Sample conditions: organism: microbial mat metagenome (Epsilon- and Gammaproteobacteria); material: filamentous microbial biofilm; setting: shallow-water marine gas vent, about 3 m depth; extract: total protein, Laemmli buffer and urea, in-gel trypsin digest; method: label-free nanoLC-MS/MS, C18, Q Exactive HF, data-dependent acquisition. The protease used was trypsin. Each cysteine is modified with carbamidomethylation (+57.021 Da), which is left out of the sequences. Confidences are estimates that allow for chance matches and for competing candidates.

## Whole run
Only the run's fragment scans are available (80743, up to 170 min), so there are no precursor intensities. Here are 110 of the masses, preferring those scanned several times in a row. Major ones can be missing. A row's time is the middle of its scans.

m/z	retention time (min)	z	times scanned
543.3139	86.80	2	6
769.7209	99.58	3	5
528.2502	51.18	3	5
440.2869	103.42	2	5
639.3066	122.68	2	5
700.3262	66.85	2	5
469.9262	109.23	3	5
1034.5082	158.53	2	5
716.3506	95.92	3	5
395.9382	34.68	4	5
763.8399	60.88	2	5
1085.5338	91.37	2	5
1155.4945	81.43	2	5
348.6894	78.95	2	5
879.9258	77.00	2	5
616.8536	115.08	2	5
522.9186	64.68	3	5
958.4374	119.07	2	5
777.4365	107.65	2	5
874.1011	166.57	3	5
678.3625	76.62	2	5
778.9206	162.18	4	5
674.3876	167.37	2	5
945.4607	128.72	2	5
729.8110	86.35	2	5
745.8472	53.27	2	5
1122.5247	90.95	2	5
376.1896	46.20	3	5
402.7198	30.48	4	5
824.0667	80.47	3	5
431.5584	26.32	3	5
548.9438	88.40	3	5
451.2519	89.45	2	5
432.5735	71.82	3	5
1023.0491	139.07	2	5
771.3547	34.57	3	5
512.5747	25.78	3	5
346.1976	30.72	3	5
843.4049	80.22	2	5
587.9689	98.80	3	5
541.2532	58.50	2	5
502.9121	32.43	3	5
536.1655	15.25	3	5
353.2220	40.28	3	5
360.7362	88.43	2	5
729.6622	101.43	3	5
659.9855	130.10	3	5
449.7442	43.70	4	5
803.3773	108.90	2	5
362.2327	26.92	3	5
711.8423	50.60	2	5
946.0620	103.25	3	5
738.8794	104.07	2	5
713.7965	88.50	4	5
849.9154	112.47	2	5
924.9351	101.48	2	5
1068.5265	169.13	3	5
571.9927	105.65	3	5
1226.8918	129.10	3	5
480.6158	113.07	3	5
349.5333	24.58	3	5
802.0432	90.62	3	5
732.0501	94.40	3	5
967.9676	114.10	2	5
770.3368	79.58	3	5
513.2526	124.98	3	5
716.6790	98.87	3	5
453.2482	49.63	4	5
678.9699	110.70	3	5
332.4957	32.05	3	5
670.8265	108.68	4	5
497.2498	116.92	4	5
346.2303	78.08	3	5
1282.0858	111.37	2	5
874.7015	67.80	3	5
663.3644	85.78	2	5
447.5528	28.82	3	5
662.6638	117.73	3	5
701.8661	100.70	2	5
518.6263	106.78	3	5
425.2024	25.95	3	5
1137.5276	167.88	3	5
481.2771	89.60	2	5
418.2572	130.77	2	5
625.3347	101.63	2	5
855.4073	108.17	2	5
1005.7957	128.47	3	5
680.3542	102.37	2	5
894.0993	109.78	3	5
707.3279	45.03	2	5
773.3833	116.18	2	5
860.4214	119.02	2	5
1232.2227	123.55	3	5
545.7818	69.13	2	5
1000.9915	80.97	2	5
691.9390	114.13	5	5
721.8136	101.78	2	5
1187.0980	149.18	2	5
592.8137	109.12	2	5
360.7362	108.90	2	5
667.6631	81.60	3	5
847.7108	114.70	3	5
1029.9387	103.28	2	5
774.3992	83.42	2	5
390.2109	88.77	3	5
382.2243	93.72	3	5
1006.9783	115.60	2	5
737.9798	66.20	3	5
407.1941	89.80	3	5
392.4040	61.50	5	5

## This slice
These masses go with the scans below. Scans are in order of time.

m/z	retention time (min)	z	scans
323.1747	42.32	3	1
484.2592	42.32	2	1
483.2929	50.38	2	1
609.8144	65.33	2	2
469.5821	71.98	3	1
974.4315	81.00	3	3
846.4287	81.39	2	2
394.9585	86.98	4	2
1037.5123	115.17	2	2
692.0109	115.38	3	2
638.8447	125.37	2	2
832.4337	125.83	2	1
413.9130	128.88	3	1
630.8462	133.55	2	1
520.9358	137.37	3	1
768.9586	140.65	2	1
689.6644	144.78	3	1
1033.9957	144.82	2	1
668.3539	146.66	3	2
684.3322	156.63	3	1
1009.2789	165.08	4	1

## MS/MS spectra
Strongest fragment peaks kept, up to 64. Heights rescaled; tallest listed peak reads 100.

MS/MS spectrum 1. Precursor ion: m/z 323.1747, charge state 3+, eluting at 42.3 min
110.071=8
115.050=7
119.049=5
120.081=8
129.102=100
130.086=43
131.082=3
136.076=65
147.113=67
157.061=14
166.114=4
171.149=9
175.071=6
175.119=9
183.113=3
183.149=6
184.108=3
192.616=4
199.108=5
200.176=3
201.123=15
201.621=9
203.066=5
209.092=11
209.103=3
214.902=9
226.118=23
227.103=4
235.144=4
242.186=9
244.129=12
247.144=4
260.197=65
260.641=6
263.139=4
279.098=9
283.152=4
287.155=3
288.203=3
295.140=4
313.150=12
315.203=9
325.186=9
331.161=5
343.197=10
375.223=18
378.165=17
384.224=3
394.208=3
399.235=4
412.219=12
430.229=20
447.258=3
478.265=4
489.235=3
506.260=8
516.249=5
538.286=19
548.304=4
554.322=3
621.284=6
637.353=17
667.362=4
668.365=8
Sequence: SDKVYDIK - very high, 99%
Marked peaks:
147.113: y1+
260.197: y2+
375.223: y3+
538.286: y4+
637.353: y5+
203.066: b2+
331.161: b3+
430.229: b4+
129.102: y1-H2O+
130.086: y1-NH3+
242.186: y2-H2O+
260.641: y4-H2O++
313.150: b3-H2O+
412.219: b4-H2O+
175.071: a2+
235.144: internal VY-CO
244.129: internal DK
263.139: internal VY
279.098: internal YD
343.197: internal DKV
378.165: internal VYD
506.260: internal DKVY
136.076: Y immonium

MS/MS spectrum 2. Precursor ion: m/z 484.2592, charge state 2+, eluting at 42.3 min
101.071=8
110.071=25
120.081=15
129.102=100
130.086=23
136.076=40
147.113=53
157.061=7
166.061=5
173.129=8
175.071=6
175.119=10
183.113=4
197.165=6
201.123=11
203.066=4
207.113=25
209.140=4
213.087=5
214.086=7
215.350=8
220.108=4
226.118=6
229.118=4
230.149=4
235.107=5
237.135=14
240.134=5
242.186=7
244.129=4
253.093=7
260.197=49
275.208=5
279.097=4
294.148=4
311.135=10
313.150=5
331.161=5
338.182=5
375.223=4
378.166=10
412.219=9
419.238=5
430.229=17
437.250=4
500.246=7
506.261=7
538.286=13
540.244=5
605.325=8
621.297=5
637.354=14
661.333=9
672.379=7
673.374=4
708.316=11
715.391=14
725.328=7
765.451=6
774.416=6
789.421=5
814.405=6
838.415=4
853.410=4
The same neutral mass as scan 1, at another charge and at about the same time. Shared peaks include that scan's b2+, b3+, b4+, y1+, y2+, y3+, y4+ and y5+.
Sequence: SDKVYDIK - very high, 99%
Marked peaks:
147.113: y1+
260.197: y2+
375.223: y3+
538.286: y4+
637.354: y5+
765.451: y6+
203.066: b2+
331.161: b3+
430.229: b4+
708.316: b6+
129.102: y1-H2O+
130.086: y1-NH3+
242.186: y2-H2O+
313.150: b3-H2O+
412.219: b4-H2O+
175.071: a2+
378.166: internal VYD
506.261: internal DKVY
136.076: Y immonium

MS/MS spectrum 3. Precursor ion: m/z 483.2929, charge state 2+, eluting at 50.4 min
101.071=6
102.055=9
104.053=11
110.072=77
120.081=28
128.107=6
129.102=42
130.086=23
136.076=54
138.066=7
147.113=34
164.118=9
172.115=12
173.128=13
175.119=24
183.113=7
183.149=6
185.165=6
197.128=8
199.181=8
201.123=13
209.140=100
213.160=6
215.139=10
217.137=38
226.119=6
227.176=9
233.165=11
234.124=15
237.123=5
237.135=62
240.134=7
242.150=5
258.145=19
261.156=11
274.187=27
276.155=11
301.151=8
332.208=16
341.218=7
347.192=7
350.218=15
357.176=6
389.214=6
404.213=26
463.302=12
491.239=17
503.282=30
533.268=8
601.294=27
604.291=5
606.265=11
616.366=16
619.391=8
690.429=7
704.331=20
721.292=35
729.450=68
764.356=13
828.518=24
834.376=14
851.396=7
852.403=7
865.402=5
Sequence: HVLIVGAEK - very high, 99%
Marked peaks:
147.113: y1+
276.155: y2+
347.192: y3+
404.213: y4+
503.282: y5+
616.366: y6+
729.450: y7+
828.518: y8+
237.135: b2+
350.218: b3+
463.302: b4+
619.391: b6+
690.429: b7+
129.102: y1-H2O+
130.086: y1-NH3+
258.145: y2-H2O+
332.208: b3-H2O+
209.140: a2+
185.165: internal VL-CO
199.181: internal LI-CO
213.160: internal VL
227.176: internal LI
341.218: internal IVGA
357.176: internal VGAE
102.055: E immonium
110.072: H immonium

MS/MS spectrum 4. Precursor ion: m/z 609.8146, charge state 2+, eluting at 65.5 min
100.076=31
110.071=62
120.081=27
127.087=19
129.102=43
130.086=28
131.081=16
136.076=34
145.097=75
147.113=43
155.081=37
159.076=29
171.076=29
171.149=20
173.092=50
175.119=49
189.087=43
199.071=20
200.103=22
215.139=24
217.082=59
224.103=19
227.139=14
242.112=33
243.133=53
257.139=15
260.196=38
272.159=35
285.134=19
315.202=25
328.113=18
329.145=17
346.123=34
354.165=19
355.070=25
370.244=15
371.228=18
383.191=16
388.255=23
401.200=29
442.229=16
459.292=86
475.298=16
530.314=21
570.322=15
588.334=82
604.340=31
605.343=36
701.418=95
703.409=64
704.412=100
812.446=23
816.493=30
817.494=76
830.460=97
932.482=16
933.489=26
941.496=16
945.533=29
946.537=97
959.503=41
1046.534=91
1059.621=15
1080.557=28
Sequence: ATSEELEAQLK - very high, 99%
Marked peaks:
147.113: y1+
260.196: y2+
388.255: y3+
459.292: y4+
588.334: y5+
701.418: y6+
830.460: y7+
959.503: y8+
1046.534: y9+
173.092: b2+
129.102: y1-H2O+
130.086: y1-NH3+
370.244: y3-H2O+
371.228: y3-NH3+
570.322: y5-H2O+
812.446: y7-H2O+
941.496: y8-H2O+
155.081: b2-H2O+
242.112: b3-H2O+
145.097: a2+
328.113: internal SEE-H2O
329.145: internal EAQ
346.123: internal SEE
442.229: internal LEAQ

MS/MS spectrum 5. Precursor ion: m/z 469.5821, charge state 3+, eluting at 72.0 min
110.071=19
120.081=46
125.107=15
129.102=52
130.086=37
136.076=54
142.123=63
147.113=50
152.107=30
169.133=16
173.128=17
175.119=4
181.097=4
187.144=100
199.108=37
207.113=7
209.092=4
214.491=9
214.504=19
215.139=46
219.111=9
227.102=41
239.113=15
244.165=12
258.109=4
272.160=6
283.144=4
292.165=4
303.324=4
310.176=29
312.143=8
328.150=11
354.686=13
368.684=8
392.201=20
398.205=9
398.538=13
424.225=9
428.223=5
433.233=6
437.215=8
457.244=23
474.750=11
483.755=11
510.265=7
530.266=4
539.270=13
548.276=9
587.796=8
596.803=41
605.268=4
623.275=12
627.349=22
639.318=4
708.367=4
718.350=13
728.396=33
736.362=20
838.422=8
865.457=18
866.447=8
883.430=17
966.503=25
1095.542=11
Sequence: LTPETHTGIFYK - very high, 99%
Marked peaks:
147.113: y1+
310.176: y2+
457.244: y3+
627.349: y5+
728.396: y6+
865.457: y7+
433.233: y7++
966.503: y8+
483.755: y8++
1095.542: y9+
548.276: y9++
596.803: y10++
398.205: y10+++
215.139: b2+
129.102: y1-H2O+
130.086: y1-NH3+
292.165: y2-H2O+
424.225: y7-H2O++
474.750: y8-H2O++
539.270: y9-H2O++
587.796: y10-H2O++
187.144: a2+
181.097: internal TP-H2O
199.108: internal TP
209.092: internal PE-H2O
227.102: internal PE
239.113: internal TH
272.160: internal TGI
328.150: internal TPE
623.275: internal PETHTG
110.071: H immonium
120.081: F immonium
136.076: Y immonium

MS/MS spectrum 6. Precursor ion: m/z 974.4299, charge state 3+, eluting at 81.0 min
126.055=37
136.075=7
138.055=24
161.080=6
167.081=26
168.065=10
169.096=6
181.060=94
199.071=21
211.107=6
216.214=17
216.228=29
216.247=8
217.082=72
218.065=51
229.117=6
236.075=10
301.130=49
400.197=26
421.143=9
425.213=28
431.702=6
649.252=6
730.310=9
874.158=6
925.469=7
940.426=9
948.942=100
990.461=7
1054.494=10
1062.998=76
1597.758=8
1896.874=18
Sequence: no confident match

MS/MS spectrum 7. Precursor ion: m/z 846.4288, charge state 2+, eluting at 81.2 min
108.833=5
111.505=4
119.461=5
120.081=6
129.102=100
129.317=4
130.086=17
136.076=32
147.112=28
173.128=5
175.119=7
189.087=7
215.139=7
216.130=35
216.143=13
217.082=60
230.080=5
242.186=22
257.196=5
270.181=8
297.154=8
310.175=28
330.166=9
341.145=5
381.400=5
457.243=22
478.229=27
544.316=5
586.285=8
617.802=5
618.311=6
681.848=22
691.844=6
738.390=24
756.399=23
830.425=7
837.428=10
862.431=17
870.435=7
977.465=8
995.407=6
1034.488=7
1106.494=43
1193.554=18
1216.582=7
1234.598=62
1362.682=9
Sequence: SELKKEDYLEFYK - very high, 99%
Marked peaks:
147.112: y1+
310.175: y2+
457.243: y3+
586.285: y4+
862.431: y6+
977.465: y7+
1106.494: y8+
1234.598: y9+
617.802: y9++
1362.682: y10+
681.848: y10++
738.390: y11++
217.082: b2+
330.166: b3+
830.425: b7+
618.311: b10++
691.844: b11++
129.102: y1-H2O+
130.086: y1-NH3+
1216.582: y9-H2O+
189.087: a2+
837.428: prec-H2O++
242.186: internal LK
257.196: internal KK
120.081: F immonium
136.076: Y immonium

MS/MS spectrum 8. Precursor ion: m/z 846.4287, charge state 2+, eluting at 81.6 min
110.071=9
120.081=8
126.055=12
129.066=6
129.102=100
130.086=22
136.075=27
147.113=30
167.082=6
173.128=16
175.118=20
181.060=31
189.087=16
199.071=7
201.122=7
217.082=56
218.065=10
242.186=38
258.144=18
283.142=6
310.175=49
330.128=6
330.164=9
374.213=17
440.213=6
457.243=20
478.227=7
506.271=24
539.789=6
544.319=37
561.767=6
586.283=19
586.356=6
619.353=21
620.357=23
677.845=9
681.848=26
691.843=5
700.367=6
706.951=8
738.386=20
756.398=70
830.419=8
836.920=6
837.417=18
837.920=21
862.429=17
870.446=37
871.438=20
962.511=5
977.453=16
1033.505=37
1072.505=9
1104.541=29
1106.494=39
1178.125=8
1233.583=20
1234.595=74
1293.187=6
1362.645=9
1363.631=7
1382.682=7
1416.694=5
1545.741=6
The same precursor as scan 7 and at about the same time. Recurring here: that scan's y3+, y4+, y6+, y7+, y8+, y9+, y10++ and y11++.
Sequence: SELKKEDYLEFYK - very high, 99%
Marked peaks:
147.113: y1+
310.175: y2+
457.243: y3+
586.283: y4+
862.429: y6+
977.453: y7+
1106.494: y8+
1234.595: y9+
681.848: y10++
738.386: y11++
217.082: b2+
330.164: b3+
586.356: b5+
830.419: b7+
1382.682: b11+
691.843: b11++
1545.741: b12+
129.102: y1-H2O+
130.086: y1-NH3+
440.213: y3-NH3+
199.071: b2-H2O+
189.087: a2+
837.417: prec-H2O++
837.920: prec-NH3++
242.186: internal LK
258.144: internal KE
120.081: F immonium
136.075: Y immonium

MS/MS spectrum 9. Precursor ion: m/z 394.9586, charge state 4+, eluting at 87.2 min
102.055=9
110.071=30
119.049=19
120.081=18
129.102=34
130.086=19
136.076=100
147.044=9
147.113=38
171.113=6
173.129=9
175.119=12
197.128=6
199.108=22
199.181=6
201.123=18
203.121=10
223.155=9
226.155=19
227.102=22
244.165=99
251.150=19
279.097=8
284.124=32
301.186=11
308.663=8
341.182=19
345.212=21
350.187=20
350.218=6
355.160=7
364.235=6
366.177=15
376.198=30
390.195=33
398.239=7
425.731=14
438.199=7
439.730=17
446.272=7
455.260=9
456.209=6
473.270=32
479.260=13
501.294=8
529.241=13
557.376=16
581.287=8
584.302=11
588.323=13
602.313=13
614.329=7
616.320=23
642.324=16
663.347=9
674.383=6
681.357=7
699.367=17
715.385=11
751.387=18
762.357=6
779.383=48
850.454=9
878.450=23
Sequence: YDLHLHVPEGATPK - very high, 99%
Marked peaks:
147.113: y1+
244.165: y2+
345.212: y3+
473.270: y5+
602.313: y6+
699.367: y7+
350.187: y7++
279.097: b2+
529.241: b4+
642.324: b5+
779.383: b6+
390.195: b6++
878.450: b7+
439.730: b7++
581.287: b10++
129.102: y1-H2O+
130.086: y1-NH3+
226.155: y2-H2O+
398.239: y4-H2O+
455.260: y5-H2O+
584.302: y6-H2O+
681.357: y7-H2O+
341.182: y7-H2O++
614.329: a5+
751.387: a6+
850.454: a7+
171.113: internal TP-CO
197.128: internal VP
199.108: internal TP
223.155: internal LH-CO
227.102: internal PE
251.150: internal LH
284.124: internal PEG
350.218: internal LHV
355.160: internal PEGA
364.235: internal LHL
366.177: internal DLH
456.209: internal PEGAT
479.260: internal DLHL
501.294: internal LHLH
102.055: E immonium
110.071: H immonium
136.076: Y immonium

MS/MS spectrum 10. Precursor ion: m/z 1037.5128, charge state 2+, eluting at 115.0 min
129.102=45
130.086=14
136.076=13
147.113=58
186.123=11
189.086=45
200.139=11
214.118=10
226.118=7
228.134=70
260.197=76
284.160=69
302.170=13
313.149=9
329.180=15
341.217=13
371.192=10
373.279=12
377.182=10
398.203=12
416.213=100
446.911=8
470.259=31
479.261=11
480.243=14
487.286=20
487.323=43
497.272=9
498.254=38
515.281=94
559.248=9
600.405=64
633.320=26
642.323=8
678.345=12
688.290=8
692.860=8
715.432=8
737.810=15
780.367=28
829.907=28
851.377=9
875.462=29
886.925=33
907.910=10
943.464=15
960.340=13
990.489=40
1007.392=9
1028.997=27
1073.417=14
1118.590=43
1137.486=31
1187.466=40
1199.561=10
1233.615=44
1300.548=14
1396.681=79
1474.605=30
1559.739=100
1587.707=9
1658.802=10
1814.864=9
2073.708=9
Sequence: STLNVYYDKDCDINIIK - low, 50% or STLNVYYDKDCDLNIIK - low, 50%
Marked peaks, taking the likeliest candidate:
147.113: y1+
260.197: y2+
373.279: y3+
487.323: y4+
600.405: y5+
715.432: y6+
875.462: y7+
990.489: y8+
1118.590: y9+
1233.615: y10+
1396.681: y11+
1559.739: y12+
780.367: y12++
1658.802: y13+
829.907: y13++
886.925: y14++
943.464: y15++
189.086: b2+
302.170: b3+
416.213: b4+
515.281: b5+
678.345: b6+
1199.561: b10+
1474.605: b12+
737.810: b12++
1587.707: b13+
851.377: b14++
907.910: b15++
129.102: y1-H2O+
130.086: y1-NH3+
284.160: b3-H2O+
398.203: b4-H2O+
497.272: b5-H2O+
498.254: b5-NH3+
487.286: a5+
1028.997: prec-NH3++
186.123: internal NV-CO
200.139: internal LN-CO
214.118: internal NV
228.134: internal LN
329.180: internal TLN
341.217: internal INI
377.182: internal NVY
136.076: Y immonium

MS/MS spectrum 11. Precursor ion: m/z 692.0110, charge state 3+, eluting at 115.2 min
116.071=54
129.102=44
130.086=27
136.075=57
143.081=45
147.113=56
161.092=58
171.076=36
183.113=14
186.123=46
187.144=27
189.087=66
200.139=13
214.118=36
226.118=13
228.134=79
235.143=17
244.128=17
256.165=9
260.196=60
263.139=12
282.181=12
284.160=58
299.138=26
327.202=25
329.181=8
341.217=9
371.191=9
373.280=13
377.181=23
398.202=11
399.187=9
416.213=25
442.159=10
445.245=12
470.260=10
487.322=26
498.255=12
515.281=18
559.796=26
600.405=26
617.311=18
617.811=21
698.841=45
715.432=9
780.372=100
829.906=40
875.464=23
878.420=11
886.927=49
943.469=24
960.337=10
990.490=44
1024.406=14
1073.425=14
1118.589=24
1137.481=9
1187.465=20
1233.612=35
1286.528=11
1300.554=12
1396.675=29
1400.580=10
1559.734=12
Sequence: STLNVYYDKDCDINIIK - low, 50% or STLNVYYDKDCDLNIIK - low, 50%
Marked peaks, taking the likeliest candidate:
147.113: y1+
260.196: y2+
373.280: y3+
187.144: y3++
487.322: y4+
600.405: y5+
715.432: y6+
875.464: y7+
990.490: y8+
1118.589: y9+
559.796: y9++
1233.612: y10+
617.311: y10++
1396.675: y11+
698.841: y11++
1559.734: y12+
780.372: y12++
829.906: y13++
886.927: y14++
943.469: y15++
189.087: b2+
416.213: b4+
515.281: b5+
129.102: y1-H2O+
130.086: y1-NH3+
878.420: y14-NH3++
171.076: b2-H2O+
284.160: b3-H2O+
398.202: b4-H2O+
399.187: b4-NH3+
498.255: b5-NH3+
161.092: a2+
186.123: internal NV-CO
200.139: internal LN-CO
214.118: internal NV
228.134: internal LN
235.143: internal VY-CO
244.128: internal DK
263.139: internal VY
327.202: internal LNV
329.181: internal TLN
341.217: internal INI
377.181: internal NVY
442.159: internal YYD
136.075: Y immonium
617.811: y10++ isotope

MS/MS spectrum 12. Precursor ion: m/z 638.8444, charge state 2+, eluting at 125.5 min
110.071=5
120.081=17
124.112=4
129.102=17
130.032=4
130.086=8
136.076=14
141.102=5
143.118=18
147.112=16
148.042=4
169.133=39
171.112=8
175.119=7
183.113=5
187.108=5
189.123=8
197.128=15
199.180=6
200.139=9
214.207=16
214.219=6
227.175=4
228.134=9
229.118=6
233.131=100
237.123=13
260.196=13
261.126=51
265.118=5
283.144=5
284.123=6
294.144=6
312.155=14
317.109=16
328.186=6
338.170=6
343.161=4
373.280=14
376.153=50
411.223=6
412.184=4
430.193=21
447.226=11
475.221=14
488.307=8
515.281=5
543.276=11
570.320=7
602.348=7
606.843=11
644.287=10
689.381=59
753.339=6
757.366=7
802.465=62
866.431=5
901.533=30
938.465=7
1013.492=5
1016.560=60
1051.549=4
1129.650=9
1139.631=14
Sequence: M(ox)LDVISNDLLK - very high, 99%
Marked peaks:
147.112: y1+
260.196: y2+
373.280: y3+
488.307: y4+
602.348: y5+
689.381: y6+
802.465: y7+
901.533: y8+
1016.560: y9+
1129.650: y10+
261.126: b2+
376.153: b3+
475.221: b4+
129.102: y1-H2O+
130.086: y1-NH3+
197.128: b2-CH4SO+
312.155: b3-CH4SO+
411.223: b4-CH4SO+
233.131: a2+
447.226: a4+
606.843: prec-CH4SO++
199.180: internal LL-CO
227.175: internal LL
229.118: internal LD
317.109: internal SND
328.186: internal LDV
343.161: internal NDL
430.193: internal ISND

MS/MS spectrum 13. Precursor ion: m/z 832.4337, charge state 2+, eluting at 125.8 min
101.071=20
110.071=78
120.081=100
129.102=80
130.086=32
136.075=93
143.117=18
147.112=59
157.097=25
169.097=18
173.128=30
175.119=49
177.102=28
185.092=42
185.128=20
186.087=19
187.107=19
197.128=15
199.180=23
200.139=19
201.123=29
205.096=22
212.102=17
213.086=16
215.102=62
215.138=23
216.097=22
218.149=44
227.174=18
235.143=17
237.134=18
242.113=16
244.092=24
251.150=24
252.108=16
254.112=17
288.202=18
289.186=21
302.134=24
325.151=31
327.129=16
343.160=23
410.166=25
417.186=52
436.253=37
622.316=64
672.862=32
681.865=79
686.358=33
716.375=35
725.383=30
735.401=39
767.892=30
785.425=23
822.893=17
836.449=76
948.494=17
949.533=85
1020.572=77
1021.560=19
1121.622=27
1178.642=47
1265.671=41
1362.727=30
Sequence: VDSPSGTALTLGEFAAK - very high, 99%
Marked peaks:
147.112: y1+
218.149: y2+
289.186: y3+
436.253: y4+
622.316: y6+
735.401: y7+
836.449: y8+
949.533: y9+
1020.572: y10+
1121.622: y11+
1178.642: y12+
1265.671: y13+
1362.727: y14+
681.865: y14++
725.383: y15++
215.102: b2+
302.134: b3+
129.102: y1-H2O+
130.086: y1-NH3+
200.139: y2-H2O+
201.123: y2-NH3+
672.862: y14-H2O++
716.375: y15-H2O++
187.107: a2+
157.097: internal SP-CO
185.092: internal SP
185.128: internal AL
197.128: internal LT-H2O
215.138: internal LT
242.113: internal PSG
343.160: internal PSGT
120.081: F immonium

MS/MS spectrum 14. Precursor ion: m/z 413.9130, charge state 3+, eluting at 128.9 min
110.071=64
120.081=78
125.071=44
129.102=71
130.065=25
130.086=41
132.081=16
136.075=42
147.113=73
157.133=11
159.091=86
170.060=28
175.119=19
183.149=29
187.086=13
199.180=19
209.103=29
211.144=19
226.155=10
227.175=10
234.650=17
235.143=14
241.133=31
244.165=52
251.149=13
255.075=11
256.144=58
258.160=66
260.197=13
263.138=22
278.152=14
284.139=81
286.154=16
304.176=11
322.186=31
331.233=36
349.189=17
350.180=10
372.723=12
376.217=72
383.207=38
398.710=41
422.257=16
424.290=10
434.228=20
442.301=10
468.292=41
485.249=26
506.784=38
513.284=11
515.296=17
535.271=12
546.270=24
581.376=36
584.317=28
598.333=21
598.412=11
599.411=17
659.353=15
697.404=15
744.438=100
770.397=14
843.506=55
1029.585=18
Sequence: LPWVYLHAIK - very high, 99%
Marked peaks:
147.113: y1+
260.197: y2+
331.233: y3+
468.292: y4+
234.650: y4++
581.376: y5+
744.438: y6+
372.723: y6++
843.506: y7+
422.257: y7++
1029.585: y8+
515.296: y8++
376.217: y9+++
211.144: b2+
659.353: b5+
129.102: y1-H2O+
130.086: y1-NH3+
506.784: y8-NH3++
183.149: a2+
322.186: internal LHA
383.207: internal PWV
485.249: internal YLHA
513.284: internal VYLH
546.270: internal PWVY
110.071: H immonium
136.075: Y immonium
159.091: W immonium

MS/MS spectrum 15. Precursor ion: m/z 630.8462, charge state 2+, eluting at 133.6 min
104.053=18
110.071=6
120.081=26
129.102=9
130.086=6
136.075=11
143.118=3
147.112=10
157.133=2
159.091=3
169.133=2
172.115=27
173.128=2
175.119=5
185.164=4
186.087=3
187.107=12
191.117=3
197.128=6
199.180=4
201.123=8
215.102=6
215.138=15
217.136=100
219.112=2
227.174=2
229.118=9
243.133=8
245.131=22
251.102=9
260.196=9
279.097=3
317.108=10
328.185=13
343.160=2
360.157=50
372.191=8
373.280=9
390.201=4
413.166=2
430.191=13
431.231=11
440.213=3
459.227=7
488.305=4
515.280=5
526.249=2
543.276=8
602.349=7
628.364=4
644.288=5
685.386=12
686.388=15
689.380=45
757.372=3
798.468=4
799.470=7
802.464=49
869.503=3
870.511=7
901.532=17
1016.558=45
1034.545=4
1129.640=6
Relative to scan 12, this peptide measures about 16.00 Da lighter. Recurring here: scan 12's y3+, y4+, y5+, y6+, y7+, y8+, y9+ and y10+. Shifted by that mass: scan 12's b2+ to 245.131, b3+ to 360.157, b4+ to 459.227.
Sequence: MLDVISNDLLK - very high, 99%
Marked peaks:
147.112: y1+
260.196: y2+
373.280: y3+
488.305: y4+
602.349: y5+
689.380: y6+
802.464: y7+
901.532: y8+
1016.558: y9+
1129.640: y10+
245.131: b2+
360.157: b3+
459.227: b4+
129.102: y1-H2O+
130.086: y1-NH3+
217.136: a2+
431.231: a4+
173.128: internal IS-CO
187.107: internal DV-CO
199.180: internal LL-CO
201.123: internal IS
215.102: internal DV
227.174: internal LL
229.118: internal LD
317.108: internal SND
328.185: internal LDV
343.160: internal NDL
430.191: internal ISND
104.053: M immonium

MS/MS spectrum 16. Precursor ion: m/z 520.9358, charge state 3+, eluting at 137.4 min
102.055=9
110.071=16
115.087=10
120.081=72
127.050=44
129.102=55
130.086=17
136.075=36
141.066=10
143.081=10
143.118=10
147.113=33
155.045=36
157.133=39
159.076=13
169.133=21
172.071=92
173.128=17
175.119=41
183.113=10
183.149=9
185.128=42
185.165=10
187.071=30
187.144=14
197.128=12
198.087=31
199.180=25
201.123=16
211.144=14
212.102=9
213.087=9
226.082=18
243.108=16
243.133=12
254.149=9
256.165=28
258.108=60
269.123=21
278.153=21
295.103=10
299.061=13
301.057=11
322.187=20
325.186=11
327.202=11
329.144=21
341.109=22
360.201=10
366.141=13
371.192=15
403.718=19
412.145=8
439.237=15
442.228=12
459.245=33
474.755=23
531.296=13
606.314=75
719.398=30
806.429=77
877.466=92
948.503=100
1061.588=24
Sequence: GNADAALAASIFHFR - very high, 99%
Marked peaks:
175.119: y1+
322.187: y2+
459.245: y3+
606.314: y4+
719.398: y5+
360.201: y5++
806.429: y6+
403.718: y6++
877.466: y7+
439.237: y7++
948.503: y8+
474.755: y8++
1061.588: y9+
531.296: y9++
172.071: b2+
243.108: b3+
155.045: b2-NH3+
226.082: b3-NH3+
341.109: b4-NH3+
412.145: b5-NH3+
115.087: internal AA-CO
141.066: internal AS-H2O
143.081: internal AA
157.133: internal AL-CO
159.076: internal AS
173.128: internal SI-CO
183.113: internal SI-H2O
185.128: internal AL
187.071: internal AD
201.123: internal SI
256.165: internal AAL
258.108: internal ADA
327.202: internal AALA
329.144: internal ADAA
371.192: internal DAAL
110.071: H immonium
120.081: F immonium

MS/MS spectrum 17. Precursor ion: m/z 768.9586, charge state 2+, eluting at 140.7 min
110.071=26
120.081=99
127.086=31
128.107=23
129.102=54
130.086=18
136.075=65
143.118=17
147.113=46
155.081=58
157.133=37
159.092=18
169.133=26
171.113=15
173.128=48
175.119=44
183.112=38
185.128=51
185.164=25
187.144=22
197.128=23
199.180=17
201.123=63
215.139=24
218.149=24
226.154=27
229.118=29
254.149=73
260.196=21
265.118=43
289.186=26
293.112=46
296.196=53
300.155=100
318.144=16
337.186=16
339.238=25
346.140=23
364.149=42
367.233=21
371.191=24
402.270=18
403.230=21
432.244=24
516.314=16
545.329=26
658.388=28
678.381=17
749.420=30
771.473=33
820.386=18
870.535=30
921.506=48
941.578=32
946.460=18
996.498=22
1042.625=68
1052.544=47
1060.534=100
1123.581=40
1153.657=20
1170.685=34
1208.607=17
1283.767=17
Sequence: GPVLQTAVIAAIQGAK - very high, 99%
Marked peaks:
147.113: y1+
218.149: y2+
403.230: y4+
516.314: y5+
658.388: y7+
771.473: y8+
870.535: y9+
941.578: y10+
1042.625: y11+
1170.685: y12+
1283.767: y13+
155.081: b2+
254.149: b3+
367.233: b4+
129.102: y1-H2O+
130.086: y1-NH3+
201.123: y2-NH3+
1153.657: y12-NH3+
749.420: b8-NH3+
127.086: a2+
226.154: a3+
339.238: a4+
Looks chimeric with: VTLVDGGFHAVDSSAVAFEIAAK/3 at m/z 768.73, with y3+ 289.186, y4+ 402.270, y6+ 678.381, y12+ 1208.607

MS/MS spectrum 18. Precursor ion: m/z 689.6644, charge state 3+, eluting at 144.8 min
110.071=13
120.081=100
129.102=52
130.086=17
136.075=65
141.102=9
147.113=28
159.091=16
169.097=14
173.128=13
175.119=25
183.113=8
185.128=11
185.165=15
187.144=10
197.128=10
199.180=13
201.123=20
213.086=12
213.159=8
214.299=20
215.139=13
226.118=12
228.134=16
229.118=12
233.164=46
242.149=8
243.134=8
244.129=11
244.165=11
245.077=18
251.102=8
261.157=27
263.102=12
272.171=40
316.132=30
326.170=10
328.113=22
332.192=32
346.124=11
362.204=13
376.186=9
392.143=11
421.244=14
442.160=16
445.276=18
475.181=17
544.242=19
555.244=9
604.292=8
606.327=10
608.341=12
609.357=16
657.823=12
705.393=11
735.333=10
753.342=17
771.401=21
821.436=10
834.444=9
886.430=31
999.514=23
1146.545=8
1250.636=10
Sequence: IFDETFPAM(ox)IDYYIANK - very high, 99%
Marked peaks:
147.113: y1+
332.192: y3+
445.276: y4+
608.341: y5+
771.401: y6+
886.430: y7+
999.514: y8+
1146.545: y9+
657.823: y11++
261.157: b2+
376.186: b3+
753.342: b6+
129.102: y1-H2O+
130.086: y1-NH3+
244.129: y2-NH3+
1250.636: y11-CH4SO+
735.333: b6-H2O+
233.164: a2+
141.102: internal PA-CO
169.097: internal PA
185.128: internal IA
201.123: internal ID-CO
229.118: internal ID
245.077: internal DE
263.102: internal FD
316.132: internal PAM(ox)
328.113: internal DET-H2O
346.124: internal DET
392.143: internal FDE
442.160: internal DYY
544.242: internal PAM(ox)ID
555.244: internal IDYY
120.081: F immonium
136.075: Y immonium

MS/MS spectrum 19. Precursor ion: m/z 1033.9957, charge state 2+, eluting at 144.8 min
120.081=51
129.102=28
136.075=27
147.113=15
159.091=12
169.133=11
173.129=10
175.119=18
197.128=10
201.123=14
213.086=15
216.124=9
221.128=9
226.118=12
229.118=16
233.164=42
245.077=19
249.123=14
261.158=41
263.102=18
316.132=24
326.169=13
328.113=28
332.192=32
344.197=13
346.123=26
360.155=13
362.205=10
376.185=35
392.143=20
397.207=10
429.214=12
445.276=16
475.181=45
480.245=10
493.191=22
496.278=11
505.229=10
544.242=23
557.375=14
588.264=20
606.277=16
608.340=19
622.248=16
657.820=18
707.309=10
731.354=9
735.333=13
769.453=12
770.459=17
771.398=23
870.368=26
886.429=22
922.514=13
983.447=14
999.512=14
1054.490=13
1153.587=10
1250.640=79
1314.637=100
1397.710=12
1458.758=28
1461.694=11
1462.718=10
The same neutral mass as scan 18, at another charge and at about the same time. Recurring here: that scan's y1+, y3+, y4+, y5+, y6+, y7+, y8+ and y11++.
Sequence: IFDETFPAM(ox)IDYYIANK - very high, 99%
Marked peaks:
147.113: y1+
332.192: y3+
445.276: y4+
608.340: y5+
771.398: y6+
886.429: y7+
999.512: y8+
1314.637: y11+
657.820: y11++
1461.694: y12+
731.354: y12++
261.158: b2+
376.185: b3+
505.229: b4+
606.277: b5+
129.102: y1-H2O+
1153.587: y10-CH4SO+
1250.640: y11-CH4SO+
1397.710: y12-CH4SO+
588.264: b5-H2O+
735.333: b6-H2O+
233.164: a2+
201.123: internal ID-CO
221.128: internal TF-CO
229.118: internal ID
245.077: internal DE
249.123: internal TF
263.102: internal FD
316.132: internal PAM(ox)
328.113: internal DET-H2O
346.123: internal DET
392.143: internal FDE
429.214: internal PAM(ox)I
493.191: internal FDET
544.242: internal PAM(ox)ID
707.309: internal PAM(ox)IDY
120.081: F immonium
136.075: Y immonium

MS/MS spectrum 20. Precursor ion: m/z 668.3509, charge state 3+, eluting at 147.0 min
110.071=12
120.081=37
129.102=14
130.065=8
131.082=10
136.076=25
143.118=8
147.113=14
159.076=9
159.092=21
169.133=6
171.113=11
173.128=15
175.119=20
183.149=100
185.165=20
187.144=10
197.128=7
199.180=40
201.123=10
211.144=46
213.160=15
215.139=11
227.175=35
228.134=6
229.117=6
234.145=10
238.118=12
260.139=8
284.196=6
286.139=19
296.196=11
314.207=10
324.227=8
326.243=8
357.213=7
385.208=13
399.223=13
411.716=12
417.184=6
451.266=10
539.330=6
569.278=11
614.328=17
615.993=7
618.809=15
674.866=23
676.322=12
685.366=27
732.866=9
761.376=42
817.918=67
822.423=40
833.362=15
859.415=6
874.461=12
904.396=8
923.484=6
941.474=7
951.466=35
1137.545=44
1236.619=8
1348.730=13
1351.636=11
Sequence: GTPILGLDVWEHAYYLR - very high, 99%
Marked peaks:
175.119: y1+
451.266: y3+
614.328: y4+
685.366: y5+
822.423: y6+
411.716: y6++
951.466: y7+
1137.545: y8+
569.278: y8++
1236.619: y9+
618.809: y9++
1351.636: y10+
676.322: y10++
732.866: y11++
761.376: y12++
817.918: y13++
874.461: y14++
159.076: b2+
238.118: b3-H2O+
131.082: a2+
228.134: a3+
143.118: internal LG-CO
171.113: internal LG
183.149: internal PI-CO
199.180: internal IL-CO
201.123: internal LD-CO
211.144: internal PI
227.175: internal IL
229.117: internal LD
284.196: internal ILG
286.139: internal GLD
324.227: internal PIL
385.208: internal GLDV
399.223: internal LGLD
110.071: H immonium
136.076: Y immonium
159.092: W immonium

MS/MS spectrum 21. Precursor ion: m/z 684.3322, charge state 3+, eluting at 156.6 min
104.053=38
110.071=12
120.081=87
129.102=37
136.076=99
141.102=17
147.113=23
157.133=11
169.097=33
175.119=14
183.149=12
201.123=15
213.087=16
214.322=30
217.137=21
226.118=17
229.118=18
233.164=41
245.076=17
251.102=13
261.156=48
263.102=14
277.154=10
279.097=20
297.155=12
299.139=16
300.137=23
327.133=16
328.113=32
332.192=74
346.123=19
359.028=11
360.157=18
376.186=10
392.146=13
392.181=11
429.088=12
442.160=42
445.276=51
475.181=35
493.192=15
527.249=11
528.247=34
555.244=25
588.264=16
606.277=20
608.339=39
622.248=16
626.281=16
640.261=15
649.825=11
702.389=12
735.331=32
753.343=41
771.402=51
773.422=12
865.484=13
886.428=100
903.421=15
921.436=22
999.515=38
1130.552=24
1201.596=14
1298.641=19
Against scan 18, this peptide measures about 16.00 Da lighter. Shared peaks include that scan's b6+, y1+, y3+, y4+, y5+, y6+, y7+ and y8+. Shifted by that mass, divided by the ion's charge: that scan's y9+ to 1130.552, y11++ to 649.825.
Sequence: IFDETFPAMIDYYIANK - very high, 99%
Marked peaks:
147.113: y1+
332.192: y3+
445.276: y4+
608.339: y5+
771.402: y6+
886.428: y7+
999.515: y8+
1130.552: y9+
1201.596: y10+
1298.641: y11+
649.825: y11++
261.156: b2+
376.186: b3+
606.277: b5+
753.343: b6+
921.436: b8+
129.102: y1-H2O+
588.264: b5-H2O+
735.331: b6-H2O+
903.421: b8-H2O+
233.164: a2+
141.102: internal PA-CO
169.097: internal PA
201.123: internal ID-CO
229.118: internal ID
245.076: internal DE
251.102: internal DY-CO
263.102: internal FD
277.154: internal YI
279.097: internal DY
299.139: internal YY-CO
300.137: internal PAM
327.133: internal YY
328.113: internal DET-H2O
346.123: internal DET
360.157: internal MID
392.146: internal FDE
392.181: internal IDY
442.160: internal DYY
493.192: internal FDET
528.247: internal PAMID
555.244: internal IDYY
104.053: M immonium
120.081: F immonium
136.076: Y immonium

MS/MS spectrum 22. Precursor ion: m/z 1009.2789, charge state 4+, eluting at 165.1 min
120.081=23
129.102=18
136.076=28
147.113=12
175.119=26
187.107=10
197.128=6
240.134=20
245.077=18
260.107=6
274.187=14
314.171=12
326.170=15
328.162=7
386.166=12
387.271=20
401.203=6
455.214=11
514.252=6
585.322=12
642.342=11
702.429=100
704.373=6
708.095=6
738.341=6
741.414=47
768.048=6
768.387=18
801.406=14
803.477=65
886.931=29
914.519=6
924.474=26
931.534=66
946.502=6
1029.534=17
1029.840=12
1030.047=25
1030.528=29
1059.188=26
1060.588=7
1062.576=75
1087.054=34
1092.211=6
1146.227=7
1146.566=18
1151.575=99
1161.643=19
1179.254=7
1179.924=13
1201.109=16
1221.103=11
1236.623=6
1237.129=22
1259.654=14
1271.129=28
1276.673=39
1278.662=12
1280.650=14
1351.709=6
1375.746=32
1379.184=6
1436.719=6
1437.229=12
Sequence: VKDEIGVPVLTDVHEDTPLDEVASVVDVMQTPAFLVR picked at isotope +1 - very high, 98%
Marked peaks:
175.119: y1+
274.187: y2+
387.271: y3+
702.429: y6+
803.477: y7+
931.534: y8+
1062.576: y9+
1161.643: y10+
1276.673: y11+
1375.746: y12+
585.322: b5+
642.342: b6+
741.414: b7+
924.474: b17++
1029.534: b19++
1087.054: b20++
1151.575: b21++
768.048: b21+++
1201.109: b22++
1236.623: b23++
1436.719: b27++
1259.654: y11-NH3+
326.170: b3-NH3+
455.214: b4-NH3+
1271.129: b24-H2O++
187.107: internal SV
197.128: internal VP
245.077: internal DE
260.107: internal MQ
314.171: internal VVD
401.203: internal SVVD
120.081: F immonium
768.387: b21+++ isotope
1237.129: b23++ isotope
1437.229: b27++ isotope

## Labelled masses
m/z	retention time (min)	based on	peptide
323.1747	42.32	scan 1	SDKVYDIK
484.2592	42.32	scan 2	SDKVYDIK
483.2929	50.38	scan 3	HVLIVGAEK
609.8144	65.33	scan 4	ATSEELEAQLK
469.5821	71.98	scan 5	LTPETHTGIFYK
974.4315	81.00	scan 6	unknown
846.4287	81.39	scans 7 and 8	SELKKEDYLEFYK
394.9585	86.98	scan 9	YDLHLHVPEGATPK
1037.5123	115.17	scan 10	STLNVYYDKDCDINIIK (I or L uncertain)
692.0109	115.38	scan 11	STLNVYYDKDCDINIIK (I or L uncertain)
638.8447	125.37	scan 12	M(ox)LDVISNDLLK
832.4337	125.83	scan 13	VDSPSGTALTLGEFAAK
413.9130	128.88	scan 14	LPWVYLHAIK
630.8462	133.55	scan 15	MLDVISNDLLK
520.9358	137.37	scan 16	GNADAALAASIFHFR
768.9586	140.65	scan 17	GPVLQTAVIAAIQGAK
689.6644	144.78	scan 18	IFDETFPAM(ox)IDYYIANK
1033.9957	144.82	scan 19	IFDETFPAM(ox)IDYYIANK
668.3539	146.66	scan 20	GTPILGLDVWEHAYYLR
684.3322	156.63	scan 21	IFDETFPAMIDYYIANK
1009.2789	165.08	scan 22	VKDEIGVPVLTDVHEDTPLDEVASVVDVMQTPAFLVR picked at isotope +1